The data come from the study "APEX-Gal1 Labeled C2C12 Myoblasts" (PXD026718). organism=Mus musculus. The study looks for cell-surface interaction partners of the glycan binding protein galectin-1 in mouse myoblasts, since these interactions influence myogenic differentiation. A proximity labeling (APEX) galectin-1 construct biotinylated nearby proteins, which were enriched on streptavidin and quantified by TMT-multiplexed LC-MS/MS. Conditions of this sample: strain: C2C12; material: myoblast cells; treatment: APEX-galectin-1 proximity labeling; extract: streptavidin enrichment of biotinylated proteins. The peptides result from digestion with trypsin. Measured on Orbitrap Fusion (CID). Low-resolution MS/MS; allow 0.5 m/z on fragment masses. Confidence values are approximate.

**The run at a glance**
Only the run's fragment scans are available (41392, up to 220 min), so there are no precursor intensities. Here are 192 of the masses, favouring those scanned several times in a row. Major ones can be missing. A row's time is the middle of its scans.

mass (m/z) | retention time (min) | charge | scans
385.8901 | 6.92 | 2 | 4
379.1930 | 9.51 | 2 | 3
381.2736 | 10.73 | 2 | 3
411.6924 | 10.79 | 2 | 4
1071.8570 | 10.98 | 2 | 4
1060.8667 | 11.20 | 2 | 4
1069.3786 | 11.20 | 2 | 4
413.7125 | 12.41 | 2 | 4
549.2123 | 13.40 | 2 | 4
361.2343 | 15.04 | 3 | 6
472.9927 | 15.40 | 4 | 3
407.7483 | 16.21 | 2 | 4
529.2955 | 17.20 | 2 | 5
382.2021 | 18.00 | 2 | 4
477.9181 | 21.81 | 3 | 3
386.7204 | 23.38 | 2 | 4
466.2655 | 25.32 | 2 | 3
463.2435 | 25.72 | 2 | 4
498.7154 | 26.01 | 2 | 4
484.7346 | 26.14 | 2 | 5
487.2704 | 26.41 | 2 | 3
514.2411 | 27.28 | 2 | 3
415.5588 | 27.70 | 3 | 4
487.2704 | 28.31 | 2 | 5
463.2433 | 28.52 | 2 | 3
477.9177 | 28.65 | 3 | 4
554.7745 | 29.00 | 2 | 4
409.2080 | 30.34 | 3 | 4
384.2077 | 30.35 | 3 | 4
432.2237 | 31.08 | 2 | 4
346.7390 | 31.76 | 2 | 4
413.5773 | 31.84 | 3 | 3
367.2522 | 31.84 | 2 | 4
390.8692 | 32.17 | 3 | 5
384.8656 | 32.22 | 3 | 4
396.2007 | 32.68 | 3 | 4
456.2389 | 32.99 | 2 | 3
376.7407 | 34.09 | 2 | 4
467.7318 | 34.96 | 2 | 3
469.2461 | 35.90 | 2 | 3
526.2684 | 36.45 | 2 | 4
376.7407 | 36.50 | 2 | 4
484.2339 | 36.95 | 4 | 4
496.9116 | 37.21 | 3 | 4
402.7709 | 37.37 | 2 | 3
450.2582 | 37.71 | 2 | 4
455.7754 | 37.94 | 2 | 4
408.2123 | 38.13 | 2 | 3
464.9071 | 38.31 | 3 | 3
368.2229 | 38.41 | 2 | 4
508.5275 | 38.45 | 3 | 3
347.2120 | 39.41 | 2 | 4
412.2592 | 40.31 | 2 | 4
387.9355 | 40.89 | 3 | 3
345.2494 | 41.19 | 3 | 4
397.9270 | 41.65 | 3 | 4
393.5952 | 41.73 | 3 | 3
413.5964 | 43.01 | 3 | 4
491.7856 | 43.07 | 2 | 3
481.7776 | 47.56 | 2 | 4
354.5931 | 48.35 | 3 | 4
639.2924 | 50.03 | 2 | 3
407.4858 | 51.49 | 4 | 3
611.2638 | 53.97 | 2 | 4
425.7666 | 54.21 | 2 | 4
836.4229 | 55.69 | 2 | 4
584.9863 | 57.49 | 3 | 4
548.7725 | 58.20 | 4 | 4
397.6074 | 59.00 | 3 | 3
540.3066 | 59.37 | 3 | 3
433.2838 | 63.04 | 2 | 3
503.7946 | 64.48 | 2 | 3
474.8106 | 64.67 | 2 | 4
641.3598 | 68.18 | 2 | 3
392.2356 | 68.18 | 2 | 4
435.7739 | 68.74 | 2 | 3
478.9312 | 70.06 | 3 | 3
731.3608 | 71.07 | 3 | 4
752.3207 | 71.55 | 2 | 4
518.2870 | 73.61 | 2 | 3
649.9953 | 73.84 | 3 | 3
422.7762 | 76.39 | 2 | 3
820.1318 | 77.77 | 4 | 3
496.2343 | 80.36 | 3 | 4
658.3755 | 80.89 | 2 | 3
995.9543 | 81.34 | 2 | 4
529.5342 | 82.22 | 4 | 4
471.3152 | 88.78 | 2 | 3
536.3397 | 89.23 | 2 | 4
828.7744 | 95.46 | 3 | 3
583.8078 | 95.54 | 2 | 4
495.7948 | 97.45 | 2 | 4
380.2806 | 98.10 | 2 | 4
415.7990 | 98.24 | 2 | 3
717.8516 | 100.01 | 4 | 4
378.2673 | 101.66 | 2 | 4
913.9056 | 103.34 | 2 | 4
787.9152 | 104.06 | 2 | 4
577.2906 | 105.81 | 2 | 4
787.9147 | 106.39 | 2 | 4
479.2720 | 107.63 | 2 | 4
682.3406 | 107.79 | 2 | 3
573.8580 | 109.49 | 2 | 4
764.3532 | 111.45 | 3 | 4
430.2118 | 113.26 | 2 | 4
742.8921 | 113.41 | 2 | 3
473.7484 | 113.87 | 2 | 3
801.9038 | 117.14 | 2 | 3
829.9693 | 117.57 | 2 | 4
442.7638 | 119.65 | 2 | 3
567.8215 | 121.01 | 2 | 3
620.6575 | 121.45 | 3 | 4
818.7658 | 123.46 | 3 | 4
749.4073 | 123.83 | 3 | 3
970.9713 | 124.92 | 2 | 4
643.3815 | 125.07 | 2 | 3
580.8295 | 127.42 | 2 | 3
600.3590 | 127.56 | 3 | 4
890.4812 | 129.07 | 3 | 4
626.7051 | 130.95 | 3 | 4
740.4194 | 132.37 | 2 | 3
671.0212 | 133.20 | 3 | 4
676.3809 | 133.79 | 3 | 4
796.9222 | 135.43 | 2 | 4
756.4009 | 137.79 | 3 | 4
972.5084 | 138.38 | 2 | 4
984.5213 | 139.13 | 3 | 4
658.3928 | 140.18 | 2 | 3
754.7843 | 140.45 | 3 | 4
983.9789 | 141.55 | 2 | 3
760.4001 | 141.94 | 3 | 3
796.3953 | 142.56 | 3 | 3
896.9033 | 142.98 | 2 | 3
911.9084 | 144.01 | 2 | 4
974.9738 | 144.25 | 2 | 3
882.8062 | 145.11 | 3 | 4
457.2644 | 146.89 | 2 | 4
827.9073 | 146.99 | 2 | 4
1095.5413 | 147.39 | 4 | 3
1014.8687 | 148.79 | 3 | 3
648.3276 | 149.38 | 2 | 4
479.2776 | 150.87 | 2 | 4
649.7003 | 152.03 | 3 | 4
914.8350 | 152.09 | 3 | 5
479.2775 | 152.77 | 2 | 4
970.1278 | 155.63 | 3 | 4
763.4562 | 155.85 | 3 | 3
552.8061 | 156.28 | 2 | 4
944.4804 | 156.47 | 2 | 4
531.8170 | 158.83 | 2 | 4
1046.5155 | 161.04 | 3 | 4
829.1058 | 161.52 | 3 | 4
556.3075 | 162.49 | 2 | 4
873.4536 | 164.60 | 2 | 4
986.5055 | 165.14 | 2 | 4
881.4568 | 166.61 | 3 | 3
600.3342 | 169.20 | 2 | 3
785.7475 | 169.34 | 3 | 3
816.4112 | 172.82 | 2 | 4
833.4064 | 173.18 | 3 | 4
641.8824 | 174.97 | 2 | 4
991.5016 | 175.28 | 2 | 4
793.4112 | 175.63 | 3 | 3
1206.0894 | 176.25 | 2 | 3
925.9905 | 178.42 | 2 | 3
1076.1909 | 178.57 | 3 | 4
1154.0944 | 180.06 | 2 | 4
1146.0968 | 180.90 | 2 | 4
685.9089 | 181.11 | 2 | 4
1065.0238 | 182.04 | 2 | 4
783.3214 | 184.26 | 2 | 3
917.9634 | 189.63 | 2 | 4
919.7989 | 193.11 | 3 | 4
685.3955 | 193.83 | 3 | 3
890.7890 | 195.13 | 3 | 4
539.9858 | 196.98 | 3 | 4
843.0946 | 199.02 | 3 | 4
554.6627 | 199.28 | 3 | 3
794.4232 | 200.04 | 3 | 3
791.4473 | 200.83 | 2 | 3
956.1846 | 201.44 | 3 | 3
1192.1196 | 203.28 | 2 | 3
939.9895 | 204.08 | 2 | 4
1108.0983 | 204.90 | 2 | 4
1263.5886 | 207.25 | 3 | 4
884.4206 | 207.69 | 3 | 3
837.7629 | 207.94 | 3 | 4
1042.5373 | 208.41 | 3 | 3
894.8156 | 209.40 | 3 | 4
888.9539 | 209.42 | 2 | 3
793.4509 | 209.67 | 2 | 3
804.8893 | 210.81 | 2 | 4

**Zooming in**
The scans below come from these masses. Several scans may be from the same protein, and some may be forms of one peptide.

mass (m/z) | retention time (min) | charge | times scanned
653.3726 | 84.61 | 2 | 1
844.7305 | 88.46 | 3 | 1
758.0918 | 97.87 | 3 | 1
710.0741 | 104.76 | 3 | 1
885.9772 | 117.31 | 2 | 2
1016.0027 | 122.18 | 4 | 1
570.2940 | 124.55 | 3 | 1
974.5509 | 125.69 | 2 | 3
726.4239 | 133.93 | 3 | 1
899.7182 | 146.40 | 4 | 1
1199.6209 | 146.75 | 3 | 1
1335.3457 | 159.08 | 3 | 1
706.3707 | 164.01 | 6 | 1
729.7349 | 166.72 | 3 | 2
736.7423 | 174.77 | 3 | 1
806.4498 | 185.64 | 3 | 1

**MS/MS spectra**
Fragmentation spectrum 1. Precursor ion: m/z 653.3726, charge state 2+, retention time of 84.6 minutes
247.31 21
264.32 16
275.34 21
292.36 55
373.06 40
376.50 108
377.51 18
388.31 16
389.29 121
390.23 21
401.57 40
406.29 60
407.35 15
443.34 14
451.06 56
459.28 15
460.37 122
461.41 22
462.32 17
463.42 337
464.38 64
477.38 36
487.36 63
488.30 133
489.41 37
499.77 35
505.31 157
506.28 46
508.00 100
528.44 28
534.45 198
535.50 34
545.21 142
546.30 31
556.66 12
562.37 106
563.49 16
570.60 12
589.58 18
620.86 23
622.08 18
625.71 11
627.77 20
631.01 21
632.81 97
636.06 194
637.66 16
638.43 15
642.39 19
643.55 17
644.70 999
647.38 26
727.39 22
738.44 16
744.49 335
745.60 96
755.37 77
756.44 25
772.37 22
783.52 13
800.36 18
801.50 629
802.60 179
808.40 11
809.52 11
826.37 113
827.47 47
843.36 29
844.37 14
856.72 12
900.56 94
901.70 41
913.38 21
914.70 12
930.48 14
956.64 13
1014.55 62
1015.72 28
Fragment assignments:
| m/z | ion |
|---|---|
| 376.50 | y1 +K(tmt) |
| 463.42 | y2 +S |
| 534.45 | y3 +A |
| 647.38 | y4 +L |
| 744.49 | y5 +P |
| 373.06 | y5++ |
| 801.50 | y6 +G |
| 401.57 | y6++ |
| 900.56 | y7 +V |
| 451.06 | y7++ |
| 1014.55 | y8 +N |
| 508.00 | y8++ |
| 292.36 | b2 +QY |
| 406.29 | b3 +N |
| 505.31 | b4 +V |
| 562.37 | b5 +G |
| 772.37 | b7 +PL |
| 843.36 | b8 +A |
| 275.34 | b2-NH3 |
| 389.29 | b3-NH3 |
| 487.36 | b4-H2O |
| 488.30 | b4-NH3 |
| 545.21 | b5-NH3 |
| 755.37 | b7-NH3 |
| 826.37 | b8-NH3 |
| 913.38 | b9-NH3 |
| 477.38 | a4 |
| 644.70 | parent-H2O++ |
| 377.51 | y1 isotope |
| 390.23 | b3-NH3 isotope |
| 407.35 | b3 isotope |
| 464.38 | y2 isotope |
| 489.41 | b4-NH3 isotope |
| 506.28 | b4 isotope |
| 535.50 | y3 isotope |
| 546.30 | b5-NH3 isotope |
| 563.49 | b5 isotope |
| 745.60 | y5 isotope |
| 756.44 | b7-NH3 isotope |
| 802.60 | y6 isotope |
| 827.47 | b8-NH3 isotope |
| 844.37 | b8 isotope |
| 901.70 | y7 isotope |
| 1015.72 | y8 isotope |
Peptide: QYNVGPLASK(tmt)
Est. probability: 99%
Alternative assignments: n/a
Source protein: Fibronectin (Fn1, P11276)

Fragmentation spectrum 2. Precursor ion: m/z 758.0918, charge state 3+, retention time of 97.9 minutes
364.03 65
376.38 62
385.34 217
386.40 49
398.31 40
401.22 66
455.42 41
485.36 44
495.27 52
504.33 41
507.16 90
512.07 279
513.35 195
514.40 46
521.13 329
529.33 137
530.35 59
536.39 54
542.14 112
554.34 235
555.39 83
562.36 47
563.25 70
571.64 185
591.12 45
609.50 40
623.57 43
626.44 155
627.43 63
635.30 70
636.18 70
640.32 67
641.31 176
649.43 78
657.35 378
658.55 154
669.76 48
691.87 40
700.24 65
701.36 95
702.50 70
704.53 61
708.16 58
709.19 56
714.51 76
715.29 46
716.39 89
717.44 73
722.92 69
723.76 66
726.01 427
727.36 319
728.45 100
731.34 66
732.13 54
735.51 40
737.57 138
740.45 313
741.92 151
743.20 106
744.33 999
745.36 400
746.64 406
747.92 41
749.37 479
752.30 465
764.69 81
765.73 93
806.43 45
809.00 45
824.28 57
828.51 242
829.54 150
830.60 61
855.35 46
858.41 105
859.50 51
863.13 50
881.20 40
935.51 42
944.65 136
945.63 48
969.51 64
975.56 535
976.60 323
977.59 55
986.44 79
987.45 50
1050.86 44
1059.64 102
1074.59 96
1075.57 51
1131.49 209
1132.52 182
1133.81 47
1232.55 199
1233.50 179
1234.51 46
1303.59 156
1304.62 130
Fragment assignments:
| m/z | ion |
|---|---|
| 385.34 | y3 +PLR |
| 513.35 | y4 +Q |
| 626.44 | y5 +L |
| 727.36 | y6 +T |
| 828.51 | y7 +T |
| 975.56 | y8 +F |
| 1074.59 | y9 +V |
| 1131.49 | y10 +G |
| 1232.55 | y11 +T |
| 1303.59 | y12 +A |
| 554.34 | y13+++ +K(tmt) |
| 701.36 | y17+++ |
| 969.51 | b7 |
| 521.13 | b8++ +A |
| 571.64 | b9++ +T |
| 649.43 | b11++ +GV |
| 722.92 | b12++ +F |
| 944.65 | b16++ |
| 764.69 | b13-H2O++ |
| 752.30 | parent-H2O+++ |
| 386.40 | y3 isotope |
| 514.40 | y4 isotope |
| 627.43 | y5 isotope |
| 728.45 | y6 isotope |
| 829.54 | y7 isotope |
| 976.60 | y8 isotope |
| 1075.57 | y9 isotope |
| 1132.52 | y10 isotope |
| 1233.50 | y11 isotope |
| 1304.62 | y12 isotope |
Peptide: GNQQSPK(tmt)ATGVFTTLQPLR
Est. probability: 99%
Alternative assignments: n/a
Source protein: Fibronectin (Fn1, P11276)

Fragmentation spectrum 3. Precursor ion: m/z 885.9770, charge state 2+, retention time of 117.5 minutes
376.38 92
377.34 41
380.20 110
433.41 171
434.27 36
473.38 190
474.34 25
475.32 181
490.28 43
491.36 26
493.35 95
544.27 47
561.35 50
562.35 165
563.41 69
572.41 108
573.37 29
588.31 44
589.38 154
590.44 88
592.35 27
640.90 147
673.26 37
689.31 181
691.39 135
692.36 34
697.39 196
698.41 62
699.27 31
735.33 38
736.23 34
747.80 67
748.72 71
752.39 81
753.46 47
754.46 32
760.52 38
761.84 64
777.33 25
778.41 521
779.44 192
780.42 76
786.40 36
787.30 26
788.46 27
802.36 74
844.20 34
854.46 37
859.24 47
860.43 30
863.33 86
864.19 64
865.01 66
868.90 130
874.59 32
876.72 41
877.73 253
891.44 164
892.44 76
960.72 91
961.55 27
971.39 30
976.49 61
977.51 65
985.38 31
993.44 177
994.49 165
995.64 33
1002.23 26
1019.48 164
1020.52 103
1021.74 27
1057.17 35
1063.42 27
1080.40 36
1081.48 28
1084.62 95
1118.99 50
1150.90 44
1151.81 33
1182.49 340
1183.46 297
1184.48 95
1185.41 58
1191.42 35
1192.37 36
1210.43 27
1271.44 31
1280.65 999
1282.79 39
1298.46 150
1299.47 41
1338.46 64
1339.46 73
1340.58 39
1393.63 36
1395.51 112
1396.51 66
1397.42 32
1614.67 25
Fragment assignments:
| m/z | ion |
|---|---|
| 433.41 | y2 +GK(tmt) |
| 562.35 | y3 +E |
| 691.39 | y4 +E |
| 778.41 | y5 +S |
| 891.44 | y6 +I |
| 1019.48 | y7 +Q |
| 1182.49 | y8 +Y |
| 490.28 | b4 |
| 589.38 | b5 +V |
| 752.39 | b6 +Y |
| 993.44 | b8 +QI |
| 1080.40 | b9 +S |
| 1338.46 | b11 +EE |
| 544.27 | y3-H2O |
| 673.26 | y4-H2O |
| 689.31 | y10-H2O++ |
| 473.38 | b4-NH3 |
| 572.41 | b5-NH3 |
| 735.33 | b6-NH3 |
| 863.33 | b7-NH3 |
| 976.49 | b8-NH3 |
| 1063.42 | b9-NH3 |
| 561.35 | a5 |
| 376.38 | y1 or b3 |
| 1395.51 | b12 or y10 |
| 877.73 | parent-NH3++ |
| 434.27 | y2 isotope |
| 474.34 | b4-NH3 isotope |
| 563.41 | y3 isotope |
| 573.37 | b5-NH3 isotope |
| 692.36 | y4 isotope |
| 753.46 | b6 isotope |
| 779.44 | y5 isotope |
| 892.44 | y6 isotope |
| 1020.52 | y7 isotope |
| 1081.48 | b9 isotope |
| 1183.46 | y8 isotope |
Peptide: YIVNVYQISEEGK(tmt)
Est. probability: 99%
Alternative assignments: n/a
Source protein: Fibronectin (Fn1, P11276)

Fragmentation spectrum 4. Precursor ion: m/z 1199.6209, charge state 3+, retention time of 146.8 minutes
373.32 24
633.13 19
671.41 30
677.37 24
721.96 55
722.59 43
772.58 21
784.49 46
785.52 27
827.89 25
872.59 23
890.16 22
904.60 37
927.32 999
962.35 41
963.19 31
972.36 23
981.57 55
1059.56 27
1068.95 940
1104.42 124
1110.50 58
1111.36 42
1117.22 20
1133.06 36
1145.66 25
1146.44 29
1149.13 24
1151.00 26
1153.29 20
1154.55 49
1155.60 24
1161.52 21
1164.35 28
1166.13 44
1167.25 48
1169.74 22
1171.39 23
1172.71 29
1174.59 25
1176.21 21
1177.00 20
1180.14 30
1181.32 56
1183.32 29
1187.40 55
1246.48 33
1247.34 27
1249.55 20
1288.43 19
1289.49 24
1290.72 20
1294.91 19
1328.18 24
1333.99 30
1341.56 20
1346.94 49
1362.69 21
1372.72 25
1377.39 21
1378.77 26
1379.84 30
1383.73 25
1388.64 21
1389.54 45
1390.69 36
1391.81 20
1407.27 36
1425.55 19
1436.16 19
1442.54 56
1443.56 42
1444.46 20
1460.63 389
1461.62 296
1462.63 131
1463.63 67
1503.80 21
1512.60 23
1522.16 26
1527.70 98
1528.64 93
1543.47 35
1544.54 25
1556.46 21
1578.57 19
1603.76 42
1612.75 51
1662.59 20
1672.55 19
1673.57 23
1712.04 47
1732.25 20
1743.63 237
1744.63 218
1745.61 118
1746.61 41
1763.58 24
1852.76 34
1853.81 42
Fragment assignments:
| m/z | ion |
|---|---|
| 927.32 | y17++ |
| 1068.95 | y20++ +PDA |
| 1104.42 | y21++ +A |
| 671.41 | b4 |
| 784.49 | b5 +L |
| 972.36 | b7 +ST |
| 1059.56 | b8 +S |
| 1187.40 | b9 +Q |
| 1389.54 | b11 +TT |
| 1460.63 | b12 +A |
| 1743.63 | b15 +PDA |
| 1512.60 | b27++ |
| 1612.75 | b29++ +SI |
| 1527.70 | y14-NH3 |
| 785.52 | b5 isotope |
| 1390.69 | b11 isotope |
| 1461.62 | b12 isotope |
| 1528.64 | y14-NH3 isotope |
| 1744.63 | b15 isotope |
Peptide: (tmt)-QSLILSTSQTTAPDAPPDPTVDQ(deam)VDDTSIVVR
Est. probability: 70%
Alternative assignments: something else, probability 30%
Source protein: Fibronectin (Fn1, P11276), if the peptide is right

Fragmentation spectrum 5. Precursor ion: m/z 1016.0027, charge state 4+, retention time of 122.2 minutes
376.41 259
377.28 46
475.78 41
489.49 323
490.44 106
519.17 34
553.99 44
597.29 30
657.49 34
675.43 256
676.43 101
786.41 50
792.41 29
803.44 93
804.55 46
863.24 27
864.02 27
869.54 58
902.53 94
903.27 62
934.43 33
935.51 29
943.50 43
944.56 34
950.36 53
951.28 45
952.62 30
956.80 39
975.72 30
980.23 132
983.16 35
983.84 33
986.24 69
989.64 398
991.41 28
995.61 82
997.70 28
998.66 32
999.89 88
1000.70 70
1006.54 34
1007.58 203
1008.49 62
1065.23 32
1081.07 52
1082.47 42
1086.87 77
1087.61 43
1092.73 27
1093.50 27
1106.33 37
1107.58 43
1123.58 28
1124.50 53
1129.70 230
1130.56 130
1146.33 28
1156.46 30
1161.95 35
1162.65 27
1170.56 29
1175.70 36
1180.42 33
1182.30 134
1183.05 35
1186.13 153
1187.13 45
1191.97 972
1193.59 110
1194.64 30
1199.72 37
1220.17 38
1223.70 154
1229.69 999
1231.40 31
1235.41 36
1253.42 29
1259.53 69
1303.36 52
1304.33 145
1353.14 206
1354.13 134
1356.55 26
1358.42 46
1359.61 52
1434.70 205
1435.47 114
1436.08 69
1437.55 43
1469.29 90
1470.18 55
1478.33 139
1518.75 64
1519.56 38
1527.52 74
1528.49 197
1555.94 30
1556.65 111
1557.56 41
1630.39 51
Fragment assignments:
| m/z | ion |
|---|---|
| 376.41 | y1 +K(tmt) |
| 489.49 | y2 +L |
| 675.43 | y3 +W |
| 803.44 | y4 +Q |
| 1007.58 | y6 +GM(ox) |
| 1193.59 | y8 +SV |
| 1182.30 | b21++ |
| 1353.14 | b25++ |
| 902.53 | b25+++ |
| 1434.70 | b26++ +Y |
| 1478.33 | b27++ +S |
| 1556.65 | b29++ +VG |
| 1129.70 | b31+++ +M(ox)Q |
| 1191.97 | b32+++ +W |
| 1229.69 | b33+++ +L |
| 989.64 | y6-H2O |
| 1469.29 | b27-H2O++ |
| 377.28 | y1 isotope |
| 490.44 | y2 isotope |
| 676.43 | y3 isotope |
| 804.55 | y4 isotope |
| 1008.49 | y6 isotope |
| 1194.64 | y8 isotope |
Peptide: TAIYQPQTHPQPAPYGHC(cam)VTDSGVVYSVGM(ox)QWLK(tmt)
Est. probability: 99%
Alternative assignments: n/a
Source protein: Fibronectin (Fn1, P11276)

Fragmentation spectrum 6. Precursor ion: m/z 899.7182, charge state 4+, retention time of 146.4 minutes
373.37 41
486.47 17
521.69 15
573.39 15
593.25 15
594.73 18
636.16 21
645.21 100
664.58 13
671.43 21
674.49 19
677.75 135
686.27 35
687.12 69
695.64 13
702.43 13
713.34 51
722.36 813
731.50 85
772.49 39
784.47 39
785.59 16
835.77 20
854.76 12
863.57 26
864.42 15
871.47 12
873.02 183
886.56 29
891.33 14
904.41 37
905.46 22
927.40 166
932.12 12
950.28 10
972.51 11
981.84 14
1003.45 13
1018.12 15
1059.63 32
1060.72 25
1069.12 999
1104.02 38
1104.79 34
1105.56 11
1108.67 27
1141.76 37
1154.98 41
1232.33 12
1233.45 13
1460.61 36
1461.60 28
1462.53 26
Fragment assignments:
| m/z | ion |
|---|---|
| 373.37 | y3 +VVR |
| 904.41 | y8 |
| 927.40 | y17++ |
| 1104.02 | y21++ |
| 1154.98 | y22++ +T |
| 671.43 | b4 |
| 784.47 | b5 +L |
| 871.47 | b6 +S |
| 972.51 | b7 +T |
| 1059.63 | b8 +S |
| 645.21 | b10++ +QT |
| 886.56 | y8-H2O |
| 785.59 | b5 isotope |
| 905.46 | y8 isotope |
| 1060.72 | b8 isotope |
Peptide: (tmt)-QSLILSTSQTTAPDAPPDPTVDQVDDTSIVVR
Est. probability: 90%
Alternative assignments: n/a
Source protein: Fibronectin (Fn1, P11276)

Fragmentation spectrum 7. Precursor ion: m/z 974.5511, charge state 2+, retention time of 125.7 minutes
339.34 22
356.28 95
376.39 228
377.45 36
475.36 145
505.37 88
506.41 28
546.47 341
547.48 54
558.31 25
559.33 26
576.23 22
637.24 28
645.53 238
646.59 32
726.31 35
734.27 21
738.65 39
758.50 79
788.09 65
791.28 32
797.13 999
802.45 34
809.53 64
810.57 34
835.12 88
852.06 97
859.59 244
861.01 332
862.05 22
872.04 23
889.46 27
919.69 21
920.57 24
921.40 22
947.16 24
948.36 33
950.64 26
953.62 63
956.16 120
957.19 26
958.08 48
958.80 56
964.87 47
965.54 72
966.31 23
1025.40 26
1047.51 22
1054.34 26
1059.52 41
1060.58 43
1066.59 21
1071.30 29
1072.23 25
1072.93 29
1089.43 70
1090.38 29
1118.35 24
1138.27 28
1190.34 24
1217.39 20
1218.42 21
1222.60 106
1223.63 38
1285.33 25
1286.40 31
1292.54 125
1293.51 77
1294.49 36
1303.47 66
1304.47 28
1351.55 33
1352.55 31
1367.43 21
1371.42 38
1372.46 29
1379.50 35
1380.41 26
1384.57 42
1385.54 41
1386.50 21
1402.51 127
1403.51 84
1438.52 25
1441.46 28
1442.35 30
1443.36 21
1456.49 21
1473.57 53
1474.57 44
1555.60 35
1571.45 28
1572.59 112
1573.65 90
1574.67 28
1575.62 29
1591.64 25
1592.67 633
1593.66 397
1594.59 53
Fragment assignments:
| m/z | ion |
|---|---|
| 376.39 | y1 +K(tmt) |
| 475.36 | y2 +V |
| 546.47 | y3 +A |
| 645.53 | y4 +V |
| 758.50 | y5 +L |
| 859.59 | y6 +T |
| 958.80 | y7 +V |
| 1222.60 | y9 +YT |
| 1592.67 | y13 |
| 797.13 | y13++ |
| 861.01 | y14++ +Q |
| 356.28 | b3 +NLQ |
| 726.31 | b7 |
| 889.46 | b8 +Y |
| 1089.43 | b10 +TV |
| 1303.47 | b12 +TL |
| 1402.51 | b13 +V |
| 1572.59 | b15 +AV |
| 852.06 | y14-H2O++ |
| 377.45 | y1 isotope |
| 547.48 | y3 isotope |
| 646.59 | y4 isotope |
| 1090.38 | b10 isotope |
| 1223.63 | y9 isotope |
| 1304.47 | b12 isotope |
| 1403.51 | b13 isotope |
| 1573.65 | b15 isotope |
| 1593.66 | y13 isotope |
Peptide: NLQPGSEYTVTLVAVK(tmt)
Est. probability: 99%
Alternative assignments: n/a
Source protein: Fibronectin (Fn1, P11276)

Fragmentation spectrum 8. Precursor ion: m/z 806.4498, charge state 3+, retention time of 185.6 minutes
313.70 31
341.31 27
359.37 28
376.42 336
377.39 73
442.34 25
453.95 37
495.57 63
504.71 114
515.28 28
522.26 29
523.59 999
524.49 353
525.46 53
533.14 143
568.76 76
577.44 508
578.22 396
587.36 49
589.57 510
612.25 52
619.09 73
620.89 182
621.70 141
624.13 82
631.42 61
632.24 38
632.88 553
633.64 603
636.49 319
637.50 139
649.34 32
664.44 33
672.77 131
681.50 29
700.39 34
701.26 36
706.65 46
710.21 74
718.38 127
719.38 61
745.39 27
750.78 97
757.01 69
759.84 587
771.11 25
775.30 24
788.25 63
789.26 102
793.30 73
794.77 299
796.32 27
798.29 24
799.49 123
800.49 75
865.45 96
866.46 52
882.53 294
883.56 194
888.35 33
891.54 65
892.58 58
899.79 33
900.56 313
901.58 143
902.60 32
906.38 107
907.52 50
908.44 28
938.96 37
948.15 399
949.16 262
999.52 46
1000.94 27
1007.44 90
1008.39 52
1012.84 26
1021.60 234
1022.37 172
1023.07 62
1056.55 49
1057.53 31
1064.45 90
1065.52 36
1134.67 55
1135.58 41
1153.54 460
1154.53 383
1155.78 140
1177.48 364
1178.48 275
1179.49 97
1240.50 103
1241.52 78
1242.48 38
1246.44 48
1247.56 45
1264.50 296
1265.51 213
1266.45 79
Fragment assignments:
| m/z | ion |
|---|---|
| 376.42 | y1 +K(tmt) |
| 523.59 | y2 +F |
| 636.49 | y3 +L |
| 799.49 | y4 +Y |
| 900.56 | y5 +T |
| 999.52 | y6 +V |
| 1056.55 | y7 +G |
| 1153.54 | y8 +P |
| 577.44 | y8++ |
| 1240.50 | y9 +S |
| 620.89 | y9++ |
| 664.44 | b4 |
| 793.30 | b5 +E |
| 906.38 | b6 +I |
| 1007.44 | b7 +T |
| 1064.45 | b8 +G |
| 1177.48 | b9 +L |
| 589.57 | b9++ |
| 1264.50 | b10 +S |
| 632.88 | b10++ |
| 759.84 | b13++ +PGV |
| 948.15 | b16++ +TYL |
| 1021.60 | b17++ +F |
| 624.13 | b10-H2O++ |
| 882.53 | y5-H2O or b15-H2O++ |
| 377.39 | y1 isotope |
| 524.49 | y2 isotope |
| 637.50 | y3 isotope |
| 800.49 | y4 isotope |
| 901.58 | y5 isotope |
| 907.52 | b6 isotope |
| 1008.39 | b7 isotope |
| 1057.53 | y7 isotope |
| 1065.52 | b8 isotope |
| 1154.53 | y8 isotope |
| 1178.48 | b9 isotope |
| 1241.52 | y9 isotope |
| 1265.51 | b10 isotope |
Peptide: (tmt)-N(deam)TFAEITGLSPGVTYLFK(tmt)
Est. probability: 85%
Alternative assignments: something else, probability 15%
Source protein: Fibronectin (Fn1, P11276)

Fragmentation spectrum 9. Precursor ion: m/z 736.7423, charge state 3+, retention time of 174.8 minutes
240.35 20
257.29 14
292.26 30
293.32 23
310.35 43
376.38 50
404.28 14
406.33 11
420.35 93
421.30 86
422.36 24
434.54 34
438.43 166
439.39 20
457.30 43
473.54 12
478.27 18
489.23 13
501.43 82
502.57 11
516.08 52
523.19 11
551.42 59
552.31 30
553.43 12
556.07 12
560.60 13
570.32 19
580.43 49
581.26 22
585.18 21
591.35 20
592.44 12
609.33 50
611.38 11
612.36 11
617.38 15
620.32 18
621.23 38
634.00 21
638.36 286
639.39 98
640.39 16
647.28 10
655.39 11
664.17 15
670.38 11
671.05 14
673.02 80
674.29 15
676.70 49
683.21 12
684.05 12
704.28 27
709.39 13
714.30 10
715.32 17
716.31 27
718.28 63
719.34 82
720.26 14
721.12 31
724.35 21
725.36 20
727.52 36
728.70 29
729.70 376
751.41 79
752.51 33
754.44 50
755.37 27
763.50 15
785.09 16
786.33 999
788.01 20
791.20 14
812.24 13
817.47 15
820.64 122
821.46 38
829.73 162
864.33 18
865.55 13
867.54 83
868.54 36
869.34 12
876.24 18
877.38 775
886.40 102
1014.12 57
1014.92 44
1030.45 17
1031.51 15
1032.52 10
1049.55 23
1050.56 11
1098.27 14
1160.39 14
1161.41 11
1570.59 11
Fragment assignments:
| m/z | ion |
|---|---|
| 310.35 | y2 +QY |
| 438.43 | y3 +Q |
| 551.42 | y4 +I |
| 638.36 | y5 +S |
| 751.41 | y6 +I |
| 1049.55 | y9 +GQL |
| 501.43 | b3 +(tmt)-GLT |
| 754.44 | b6 +PGV |
| 867.54 | b7 +I |
| 673.02 | b11++ |
| 729.70 | b12++ +L |
| 786.33 | b13++ +I |
| 829.73 | b14++ +S |
| 886.40 | b15++ +I |
| 1014.12 | b17++ +QQ |
| 292.26 | y2-H2O |
| 420.35 | y3-H2O |
| 621.23 | y5-NH3 |
| 820.64 | b14-H2O++ |
| 877.38 | b15-H2O++ |
| 439.39 | y3 isotope |
| 502.57 | b3 isotope |
| 639.39 | y5 isotope |
| 752.51 | y6 isotope |
| 755.37 | b6 isotope |
| 868.54 | b7 isotope |
| 1050.56 | y9 isotope |
Peptide: (tmt)-GLTPGVIYEGQLISIQQY
Est. probability: 99%
Alternative assignments: n/a
Source protein: Fibronectin (Fn1, P11276)

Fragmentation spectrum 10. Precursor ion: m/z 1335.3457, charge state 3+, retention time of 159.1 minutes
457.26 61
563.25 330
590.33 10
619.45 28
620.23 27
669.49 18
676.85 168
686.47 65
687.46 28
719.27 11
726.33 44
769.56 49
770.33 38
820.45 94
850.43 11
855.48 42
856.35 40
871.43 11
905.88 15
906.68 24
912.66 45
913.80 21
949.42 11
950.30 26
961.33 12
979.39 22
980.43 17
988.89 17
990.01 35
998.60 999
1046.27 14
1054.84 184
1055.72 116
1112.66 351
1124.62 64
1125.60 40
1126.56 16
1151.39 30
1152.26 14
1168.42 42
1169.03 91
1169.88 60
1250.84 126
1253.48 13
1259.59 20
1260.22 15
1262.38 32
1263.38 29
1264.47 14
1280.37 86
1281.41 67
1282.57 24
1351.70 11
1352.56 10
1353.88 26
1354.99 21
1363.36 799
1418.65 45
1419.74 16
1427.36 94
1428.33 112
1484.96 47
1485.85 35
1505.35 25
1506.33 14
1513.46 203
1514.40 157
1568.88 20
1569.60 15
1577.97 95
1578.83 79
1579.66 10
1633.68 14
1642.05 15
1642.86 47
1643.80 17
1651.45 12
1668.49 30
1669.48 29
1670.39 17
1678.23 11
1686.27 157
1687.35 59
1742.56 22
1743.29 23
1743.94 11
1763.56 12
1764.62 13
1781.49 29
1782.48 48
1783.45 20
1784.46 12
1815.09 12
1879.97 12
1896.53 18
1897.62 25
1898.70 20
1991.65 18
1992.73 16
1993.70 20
Fragment assignments:
| m/z | ion |
|---|---|
| 686.47 | y4 |
| 912.66 | y6 +LL |
| 1124.62 | y8 +PD |
| 563.25 | y8++ |
| 619.45 | y9++ +I |
| 676.85 | y10++ +N |
| 769.56 | y12++ +SV |
| 820.45 | y13++ +T |
| 855.48 | y14++ +A |
| 1054.84 | y18++ |
| 1169.03 | y20++ +LD |
| 1427.36 | y24++ |
| 1484.96 | y25++ +D |
| 1513.46 | y26++ +G |
| 1577.97 | y27++ +E |
| 1686.27 | y29++ +SE |
| 1742.56 | y30++ +L |
| 979.39 | b8 |
| 1151.39 | b10 +GD |
| 1280.37 | b11 +E |
| 1668.49 | b14 +PQY |
| 1353.88 | y23-H2O++ |
| 1568.88 | y27-H2O++ |
| 1262.38 | b11-H2O |
| 687.46 | y4 isotope |
| 913.80 | y6 isotope |
| 980.43 | b8 isotope |
| 1125.60 | y8 isotope |
| 1152.26 | b10 isotope |
| 1263.38 | b11-H2O isotope |
| 1281.41 | b11 isotope |
| 1669.48 | b14 isotope |
Peptide: VEYELSEEGDEPQYLDLPSTATSVNIPDLLPGRK(tmt)
Est. probability: 99%
Alternative assignments: n/a
Source protein: Fibronectin (Fn1, P11276)

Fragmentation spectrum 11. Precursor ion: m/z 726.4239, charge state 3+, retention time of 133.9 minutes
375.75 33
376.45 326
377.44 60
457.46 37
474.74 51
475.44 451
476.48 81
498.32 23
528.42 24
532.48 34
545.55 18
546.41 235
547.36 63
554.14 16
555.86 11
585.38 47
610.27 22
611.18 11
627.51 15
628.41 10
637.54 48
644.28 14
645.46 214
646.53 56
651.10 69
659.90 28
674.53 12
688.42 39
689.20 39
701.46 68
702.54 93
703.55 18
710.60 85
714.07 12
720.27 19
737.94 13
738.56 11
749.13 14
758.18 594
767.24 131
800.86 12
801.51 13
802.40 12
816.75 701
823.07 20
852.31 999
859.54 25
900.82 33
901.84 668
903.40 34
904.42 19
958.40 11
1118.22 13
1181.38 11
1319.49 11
Compared with scan 7, the neutral mass is about 229.16 Da heavier. Recurring here: scan 7's y1, y2, y3, y4 and y6. Moved by the same mass: that scan's b3 to 585.38.
Fragment assignments:
| m/z | ion |
|---|---|
| 376.45 | y1 +K(tmt) |
| 475.44 | y2 +V |
| 546.41 | y3 +A |
| 645.46 | y4 +V |
| 859.54 | y6 +TL |
| 585.38 | b3 +(tmt)-NLQ |
| 610.27 | b9++ |
| 659.90 | b10++ +V |
| 710.60 | b11++ +T |
| 767.24 | b12++ +L |
| 816.75 | b13++ +V |
| 852.31 | b14++ +A |
| 901.84 | b15++ +V |
| 528.42 | y3-H2O |
| 651.10 | b10-H2O++ |
| 701.46 | b11-H2O++ |
| 758.18 | b12-H2O++ |
| 377.44 | y1 isotope |
| 476.48 | y2 isotope |
| 547.36 | y3 isotope |
| 646.53 | y4 isotope |
Peptide: (tmt)-NLQPGSEYTVTLVAVK(tmt)
Est. probability: 99%
Alternative assignments: n/a
Source protein: Fibronectin (Fn1, P11276)

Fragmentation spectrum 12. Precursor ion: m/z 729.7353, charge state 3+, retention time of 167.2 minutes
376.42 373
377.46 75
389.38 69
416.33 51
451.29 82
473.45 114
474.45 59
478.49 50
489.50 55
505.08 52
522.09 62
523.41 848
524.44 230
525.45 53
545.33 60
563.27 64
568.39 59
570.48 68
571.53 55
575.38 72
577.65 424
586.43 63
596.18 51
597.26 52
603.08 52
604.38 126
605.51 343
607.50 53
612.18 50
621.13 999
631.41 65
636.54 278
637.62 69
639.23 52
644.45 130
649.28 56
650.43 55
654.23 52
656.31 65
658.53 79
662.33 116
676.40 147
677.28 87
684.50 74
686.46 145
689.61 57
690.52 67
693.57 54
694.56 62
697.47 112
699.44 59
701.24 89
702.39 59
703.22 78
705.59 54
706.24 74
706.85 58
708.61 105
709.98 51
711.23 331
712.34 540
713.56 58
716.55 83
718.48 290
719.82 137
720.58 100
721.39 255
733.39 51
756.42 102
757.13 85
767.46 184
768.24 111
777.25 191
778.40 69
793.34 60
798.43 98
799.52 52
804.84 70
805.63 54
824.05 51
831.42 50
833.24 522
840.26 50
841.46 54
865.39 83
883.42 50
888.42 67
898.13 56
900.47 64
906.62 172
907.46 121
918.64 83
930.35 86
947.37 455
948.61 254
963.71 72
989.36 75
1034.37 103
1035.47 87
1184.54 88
Against scan 8, the neutral mass is about 230.14 Da lighter. The peaks in common include scan 8's y1, y2, y3, y5, y8++ and y9++. Shifted by that mass, divided by the ion's charge: that scan's b5 to 563.27, b6 to 676.40, b7 to 777.25, b9 to 947.37, b13++ to 644.45.
Fragment assignments:
| m/z | ion |
|---|---|
| 376.42 | y1 +K(tmt) |
| 523.41 | y2 +F |
| 636.54 | y3 +L |
| 900.47 | y5 +TY |
| 577.65 | y8++ +PGV |
| 621.13 | y9++ +S |
| 756.42 | y12++ +TGL |
| 563.27 | b5 |
| 676.40 | b6 +I |
| 777.25 | b7 +T |
| 947.37 | b9 +GL |
| 644.45 | b13++ |
| 833.24 | b16++ +TYL |
| 906.62 | b17++ +F |
| 545.33 | b5-H2O |
| 767.46 | b15-H2O++ |
| 377.46 | y1 isotope |
| 524.44 | y2 isotope |
| 637.62 | y3 isotope |
| 778.40 | b7 isotope |
Peptide: NTFAEITGLSPGVTYLFK(tmt)
Est. probability: 99%
Alternative assignments: n/a
Source protein: Fibronectin (Fn1, P11276)

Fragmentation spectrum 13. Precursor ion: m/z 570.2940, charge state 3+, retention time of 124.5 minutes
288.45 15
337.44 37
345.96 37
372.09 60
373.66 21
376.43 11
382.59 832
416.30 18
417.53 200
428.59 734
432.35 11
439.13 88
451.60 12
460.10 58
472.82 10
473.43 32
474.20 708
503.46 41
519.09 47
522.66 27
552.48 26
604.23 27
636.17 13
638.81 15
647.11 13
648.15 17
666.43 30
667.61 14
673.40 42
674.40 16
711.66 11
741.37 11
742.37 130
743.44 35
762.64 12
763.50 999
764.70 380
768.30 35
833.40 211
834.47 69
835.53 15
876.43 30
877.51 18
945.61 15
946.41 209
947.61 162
Fragment assignments:
| m/z | ion |
|---|---|
| 503.46 | y4 |
| 666.43 | y5 +Y |
| 763.50 | y6 +P |
| 382.59 | y6++ |
| 876.43 | y7 +I |
| 439.13 | y7++ |
| 519.09 | y8++ +C(cam) |
| 673.40 | b4 |
| 833.40 | b5 +C(cam) |
| 417.53 | b5++ |
| 946.41 | b6 +I |
| 474.20 | b6++ |
| 667.61 | y5 isotope |
| 674.40 | b4 isotope |
| 764.70 | y6 isotope |
| 834.47 | b5 isotope |
| 877.51 | y7 isotope |
| 947.61 | b6 isotope |
Peptide: (tmt)-GEWAC(cam)IPYSQLR
Est. probability: 99%
Alternative assignments: n/a
Source protein: Fibronectin (Fn1, P11276)

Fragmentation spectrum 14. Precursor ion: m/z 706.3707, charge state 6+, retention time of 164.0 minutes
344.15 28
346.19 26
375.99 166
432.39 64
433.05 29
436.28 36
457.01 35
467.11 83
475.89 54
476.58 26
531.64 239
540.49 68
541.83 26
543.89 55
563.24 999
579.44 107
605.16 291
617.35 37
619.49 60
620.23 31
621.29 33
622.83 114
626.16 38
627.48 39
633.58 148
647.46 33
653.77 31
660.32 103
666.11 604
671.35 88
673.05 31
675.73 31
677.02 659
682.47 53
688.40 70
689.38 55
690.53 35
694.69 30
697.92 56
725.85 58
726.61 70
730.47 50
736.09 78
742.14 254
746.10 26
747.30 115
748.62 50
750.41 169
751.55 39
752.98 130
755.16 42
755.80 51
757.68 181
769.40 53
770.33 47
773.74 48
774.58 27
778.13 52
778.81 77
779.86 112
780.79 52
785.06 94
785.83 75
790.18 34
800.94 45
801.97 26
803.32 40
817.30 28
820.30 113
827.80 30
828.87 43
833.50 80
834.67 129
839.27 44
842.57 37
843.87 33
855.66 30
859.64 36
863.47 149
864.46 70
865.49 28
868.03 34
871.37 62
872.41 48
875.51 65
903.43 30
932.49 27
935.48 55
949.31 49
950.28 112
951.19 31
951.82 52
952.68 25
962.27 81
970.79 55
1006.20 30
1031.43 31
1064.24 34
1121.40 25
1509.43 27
Fragment assignments:
| m/z | ion |
|---|---|
| 375.99 | y1 +K(tmt) |
| 563.24 | y8++ |
| 820.30 | y13++ |
| 666.11 | y17+++ |
| 621.29 | b3 +(tmt)-VEY |
| 750.41 | b4 +E |
| 863.47 | b5 +L |
| 950.28 | b6 +S |
| 751.55 | b4 isotope |
| 864.46 | b5 isotope |
| 951.19 | b6 isotope |
Peptide: (tmt)-VEYELSEEGDEPQYLDLPSTATSVNIPDLLPGRK(tmt)
Est. probability: 99%
Alternative assignments: n/a
Source protein: Fibronectin (Fn1, P11276)

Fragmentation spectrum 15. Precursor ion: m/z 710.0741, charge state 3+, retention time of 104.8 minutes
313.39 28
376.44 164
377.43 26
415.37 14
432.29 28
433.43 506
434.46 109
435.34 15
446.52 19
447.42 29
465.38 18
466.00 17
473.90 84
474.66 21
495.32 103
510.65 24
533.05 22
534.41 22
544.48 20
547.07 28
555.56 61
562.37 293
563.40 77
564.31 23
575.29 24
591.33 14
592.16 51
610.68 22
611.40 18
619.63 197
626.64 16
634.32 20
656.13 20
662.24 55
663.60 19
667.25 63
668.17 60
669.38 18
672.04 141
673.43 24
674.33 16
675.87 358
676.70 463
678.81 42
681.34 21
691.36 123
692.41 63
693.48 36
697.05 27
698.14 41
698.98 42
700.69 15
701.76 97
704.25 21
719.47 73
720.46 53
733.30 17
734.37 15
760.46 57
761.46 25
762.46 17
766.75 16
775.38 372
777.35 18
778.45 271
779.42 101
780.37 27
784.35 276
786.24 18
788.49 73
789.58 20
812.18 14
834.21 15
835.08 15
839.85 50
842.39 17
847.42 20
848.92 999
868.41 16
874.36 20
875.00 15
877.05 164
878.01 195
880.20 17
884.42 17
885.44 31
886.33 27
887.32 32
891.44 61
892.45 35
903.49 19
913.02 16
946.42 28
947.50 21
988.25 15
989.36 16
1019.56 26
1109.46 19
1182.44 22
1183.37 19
Against scan 3, this peptide measures about 357.26 Da heavier. Shared peaks include scan 3's y2, y3, y4, y5, y6 and y7.
Fragment assignments:
| m/z | ion |
|---|---|
| 376.44 | y1 +K(tmt) |
| 433.43 | y2 +G |
| 562.37 | y3 +E |
| 691.36 | y4 +E |
| 778.45 | y5 +S |
| 891.44 | y6 +I |
| 1019.56 | y7 +Q |
| 473.90 | b6++ |
| 555.56 | b7++ +Y |
| 619.63 | b8++ +Q |
| 675.87 | b9++ +I |
| 719.47 | b10++ +S |
| 784.35 | b11++ +E |
| 848.92 | b12++ +E |
| 673.43 | y4-H2O |
| 760.46 | y5-H2O |
| 775.38 | b11-H2O++ or b11-NH3++ |
| 877.05 | b13++ or y13-H2O++ |
| 377.43 | y1 isotope |
| 434.46 | y2 isotope |
| 563.40 | y3 isotope |
| 692.41 | y4 isotope |
| 779.42 | y5 isotope |
| 892.45 | y6 isotope |
Peptide: K(tmt)YIVNVYQISEEGK(tmt)
Est. probability: 75%
Alternative assignments: (tmt)-KYIVNVYQISEEGK(tmt), probability 25%
The site of the modification is ambiguous.
Source protein: Fibronectin (Fn1, P11276)

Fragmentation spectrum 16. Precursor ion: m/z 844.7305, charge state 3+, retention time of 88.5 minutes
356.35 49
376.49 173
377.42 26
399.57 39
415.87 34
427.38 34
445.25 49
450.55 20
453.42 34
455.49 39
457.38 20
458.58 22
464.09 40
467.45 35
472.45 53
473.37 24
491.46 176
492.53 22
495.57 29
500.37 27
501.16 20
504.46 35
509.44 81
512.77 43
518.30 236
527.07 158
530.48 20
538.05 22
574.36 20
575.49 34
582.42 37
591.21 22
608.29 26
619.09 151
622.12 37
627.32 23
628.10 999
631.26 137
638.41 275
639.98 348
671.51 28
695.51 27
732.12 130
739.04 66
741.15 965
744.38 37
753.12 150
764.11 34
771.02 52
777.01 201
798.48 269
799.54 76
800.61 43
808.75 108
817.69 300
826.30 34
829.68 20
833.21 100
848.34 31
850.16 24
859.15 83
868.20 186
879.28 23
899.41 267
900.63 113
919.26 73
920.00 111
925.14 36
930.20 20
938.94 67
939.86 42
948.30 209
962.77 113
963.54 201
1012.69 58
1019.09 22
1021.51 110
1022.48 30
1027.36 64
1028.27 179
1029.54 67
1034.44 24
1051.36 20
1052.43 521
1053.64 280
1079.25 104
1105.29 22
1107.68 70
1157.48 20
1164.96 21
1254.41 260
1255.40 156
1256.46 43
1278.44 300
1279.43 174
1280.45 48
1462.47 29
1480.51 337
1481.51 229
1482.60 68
Fragment assignments:
| m/z | ion |
|---|---|
| 491.46 | y2 +DK(tmt) |
| 638.41 | y3 +F |
| 798.48 | y4 +C(cam) |
| 899.41 | y5 +T |
| 1028.27 | y6 +E |
| 1157.48 | y7 +E |
| 1254.41 | y8 +P |
| 628.10 | y8++ |
| 1480.51 | y10 +PE |
| 741.15 | y10++ |
| 962.77 | y12++ +SK(tmt) |
| 1107.68 | y14++ +C(cam)E |
| 777.01 | y15+++ +N |
| 608.29 | b5 |
| 1052.43 | b7 +SK(tmt) |
| 527.07 | b7++ |
| 1278.44 | b9 +PE |
| 639.98 | b9++ |
| 753.12 | b11++ +PE |
| 817.69 | b12++ +E |
| 868.20 | b13++ +T |
| 948.30 | b14++ +C(cam) |
| 1021.51 | b15++ +F |
| 1079.25 | b16++ +D |
| 1034.44 | b7-H2O |
| 631.26 | b9-NH3++ or b9-H2O++ |
| 492.53 | y2 isotope |
| 799.54 | y4 isotope |
| 1255.40 | y8 isotope |
| 1279.43 | b9 isotope |
| 1481.51 | y10 isotope |
Peptide: GFNC(cam)ESK(tmt)PEPEETC(cam)FDK(tmt)
Est. probability: 99%
Alternative assignments: n/a
Source protein: Fibronectin (Fn1, P11276)

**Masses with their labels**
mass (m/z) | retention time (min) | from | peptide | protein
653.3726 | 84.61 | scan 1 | QYNVGPLASK(tmt) | Fn1
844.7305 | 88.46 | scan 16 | GFNC(cam)ESK(tmt)PEPEETC(cam)FDK(tmt) | Fn1
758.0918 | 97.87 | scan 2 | GNQQSPK(tmt)ATGVFTTLQPLR | Fn1
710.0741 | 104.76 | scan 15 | K(tmt)YIVNVYQISEEGK(tmt) (site uncertain) | Fn1
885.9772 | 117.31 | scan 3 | YIVNVYQISEEGK(tmt) | Fn1
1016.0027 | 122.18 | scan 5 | TAIYQPQTHPQPAPYGHC(cam)VTDSGVVYSVGM(ox)QWLK(tmt) | Fn1
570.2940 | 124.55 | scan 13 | (tmt)-GEWAC(cam)IPYSQLR | Fn1
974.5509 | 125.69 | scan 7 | NLQPGSEYTVTLVAVK(tmt) | Fn1
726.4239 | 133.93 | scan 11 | (tmt)-NLQPGSEYTVTLVAVK(tmt) | Fn1
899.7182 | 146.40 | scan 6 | (tmt)-QSLILSTSQTTAPDAPPDPTVDQVDDTSIVVR | Fn1
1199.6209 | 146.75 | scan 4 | (tmt)-QSLILSTSQTTAPDAPPDPTVDQ(deam)VDDTSIVVR (uncertain) | Fn1, if the peptide is right
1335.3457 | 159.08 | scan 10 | VEYELSEEGDEPQYLDLPSTATSVNIPDLLPGRK(tmt) | Fn1
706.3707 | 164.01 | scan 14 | (tmt)-VEYELSEEGDEPQYLDLPSTATSVNIPDLLPGRK(tmt) | Fn1
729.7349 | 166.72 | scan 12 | NTFAEITGLSPGVTYLFK(tmt) | Fn1
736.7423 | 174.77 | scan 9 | (tmt)-GLTPGVIYEGQLISIQQY | Fn1
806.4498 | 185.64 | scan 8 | (tmt)-N(deam)TFAEITGLSPGVTYLFK(tmt) | Fn1

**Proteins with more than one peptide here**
- Scans 1, 2, 3, 5, 6, 7, 8, 9, 10, 11, 12, 13, 14, 15 and 16: 12 peptides of Fibronectin (Fn1, P11276). These scans cover residues 85-101, 291-324, 504-515, 670-687, 751-829, 958-975, 1040-1049 and 1054-1088 of its 2477 residues. Scan 4 may belong here too.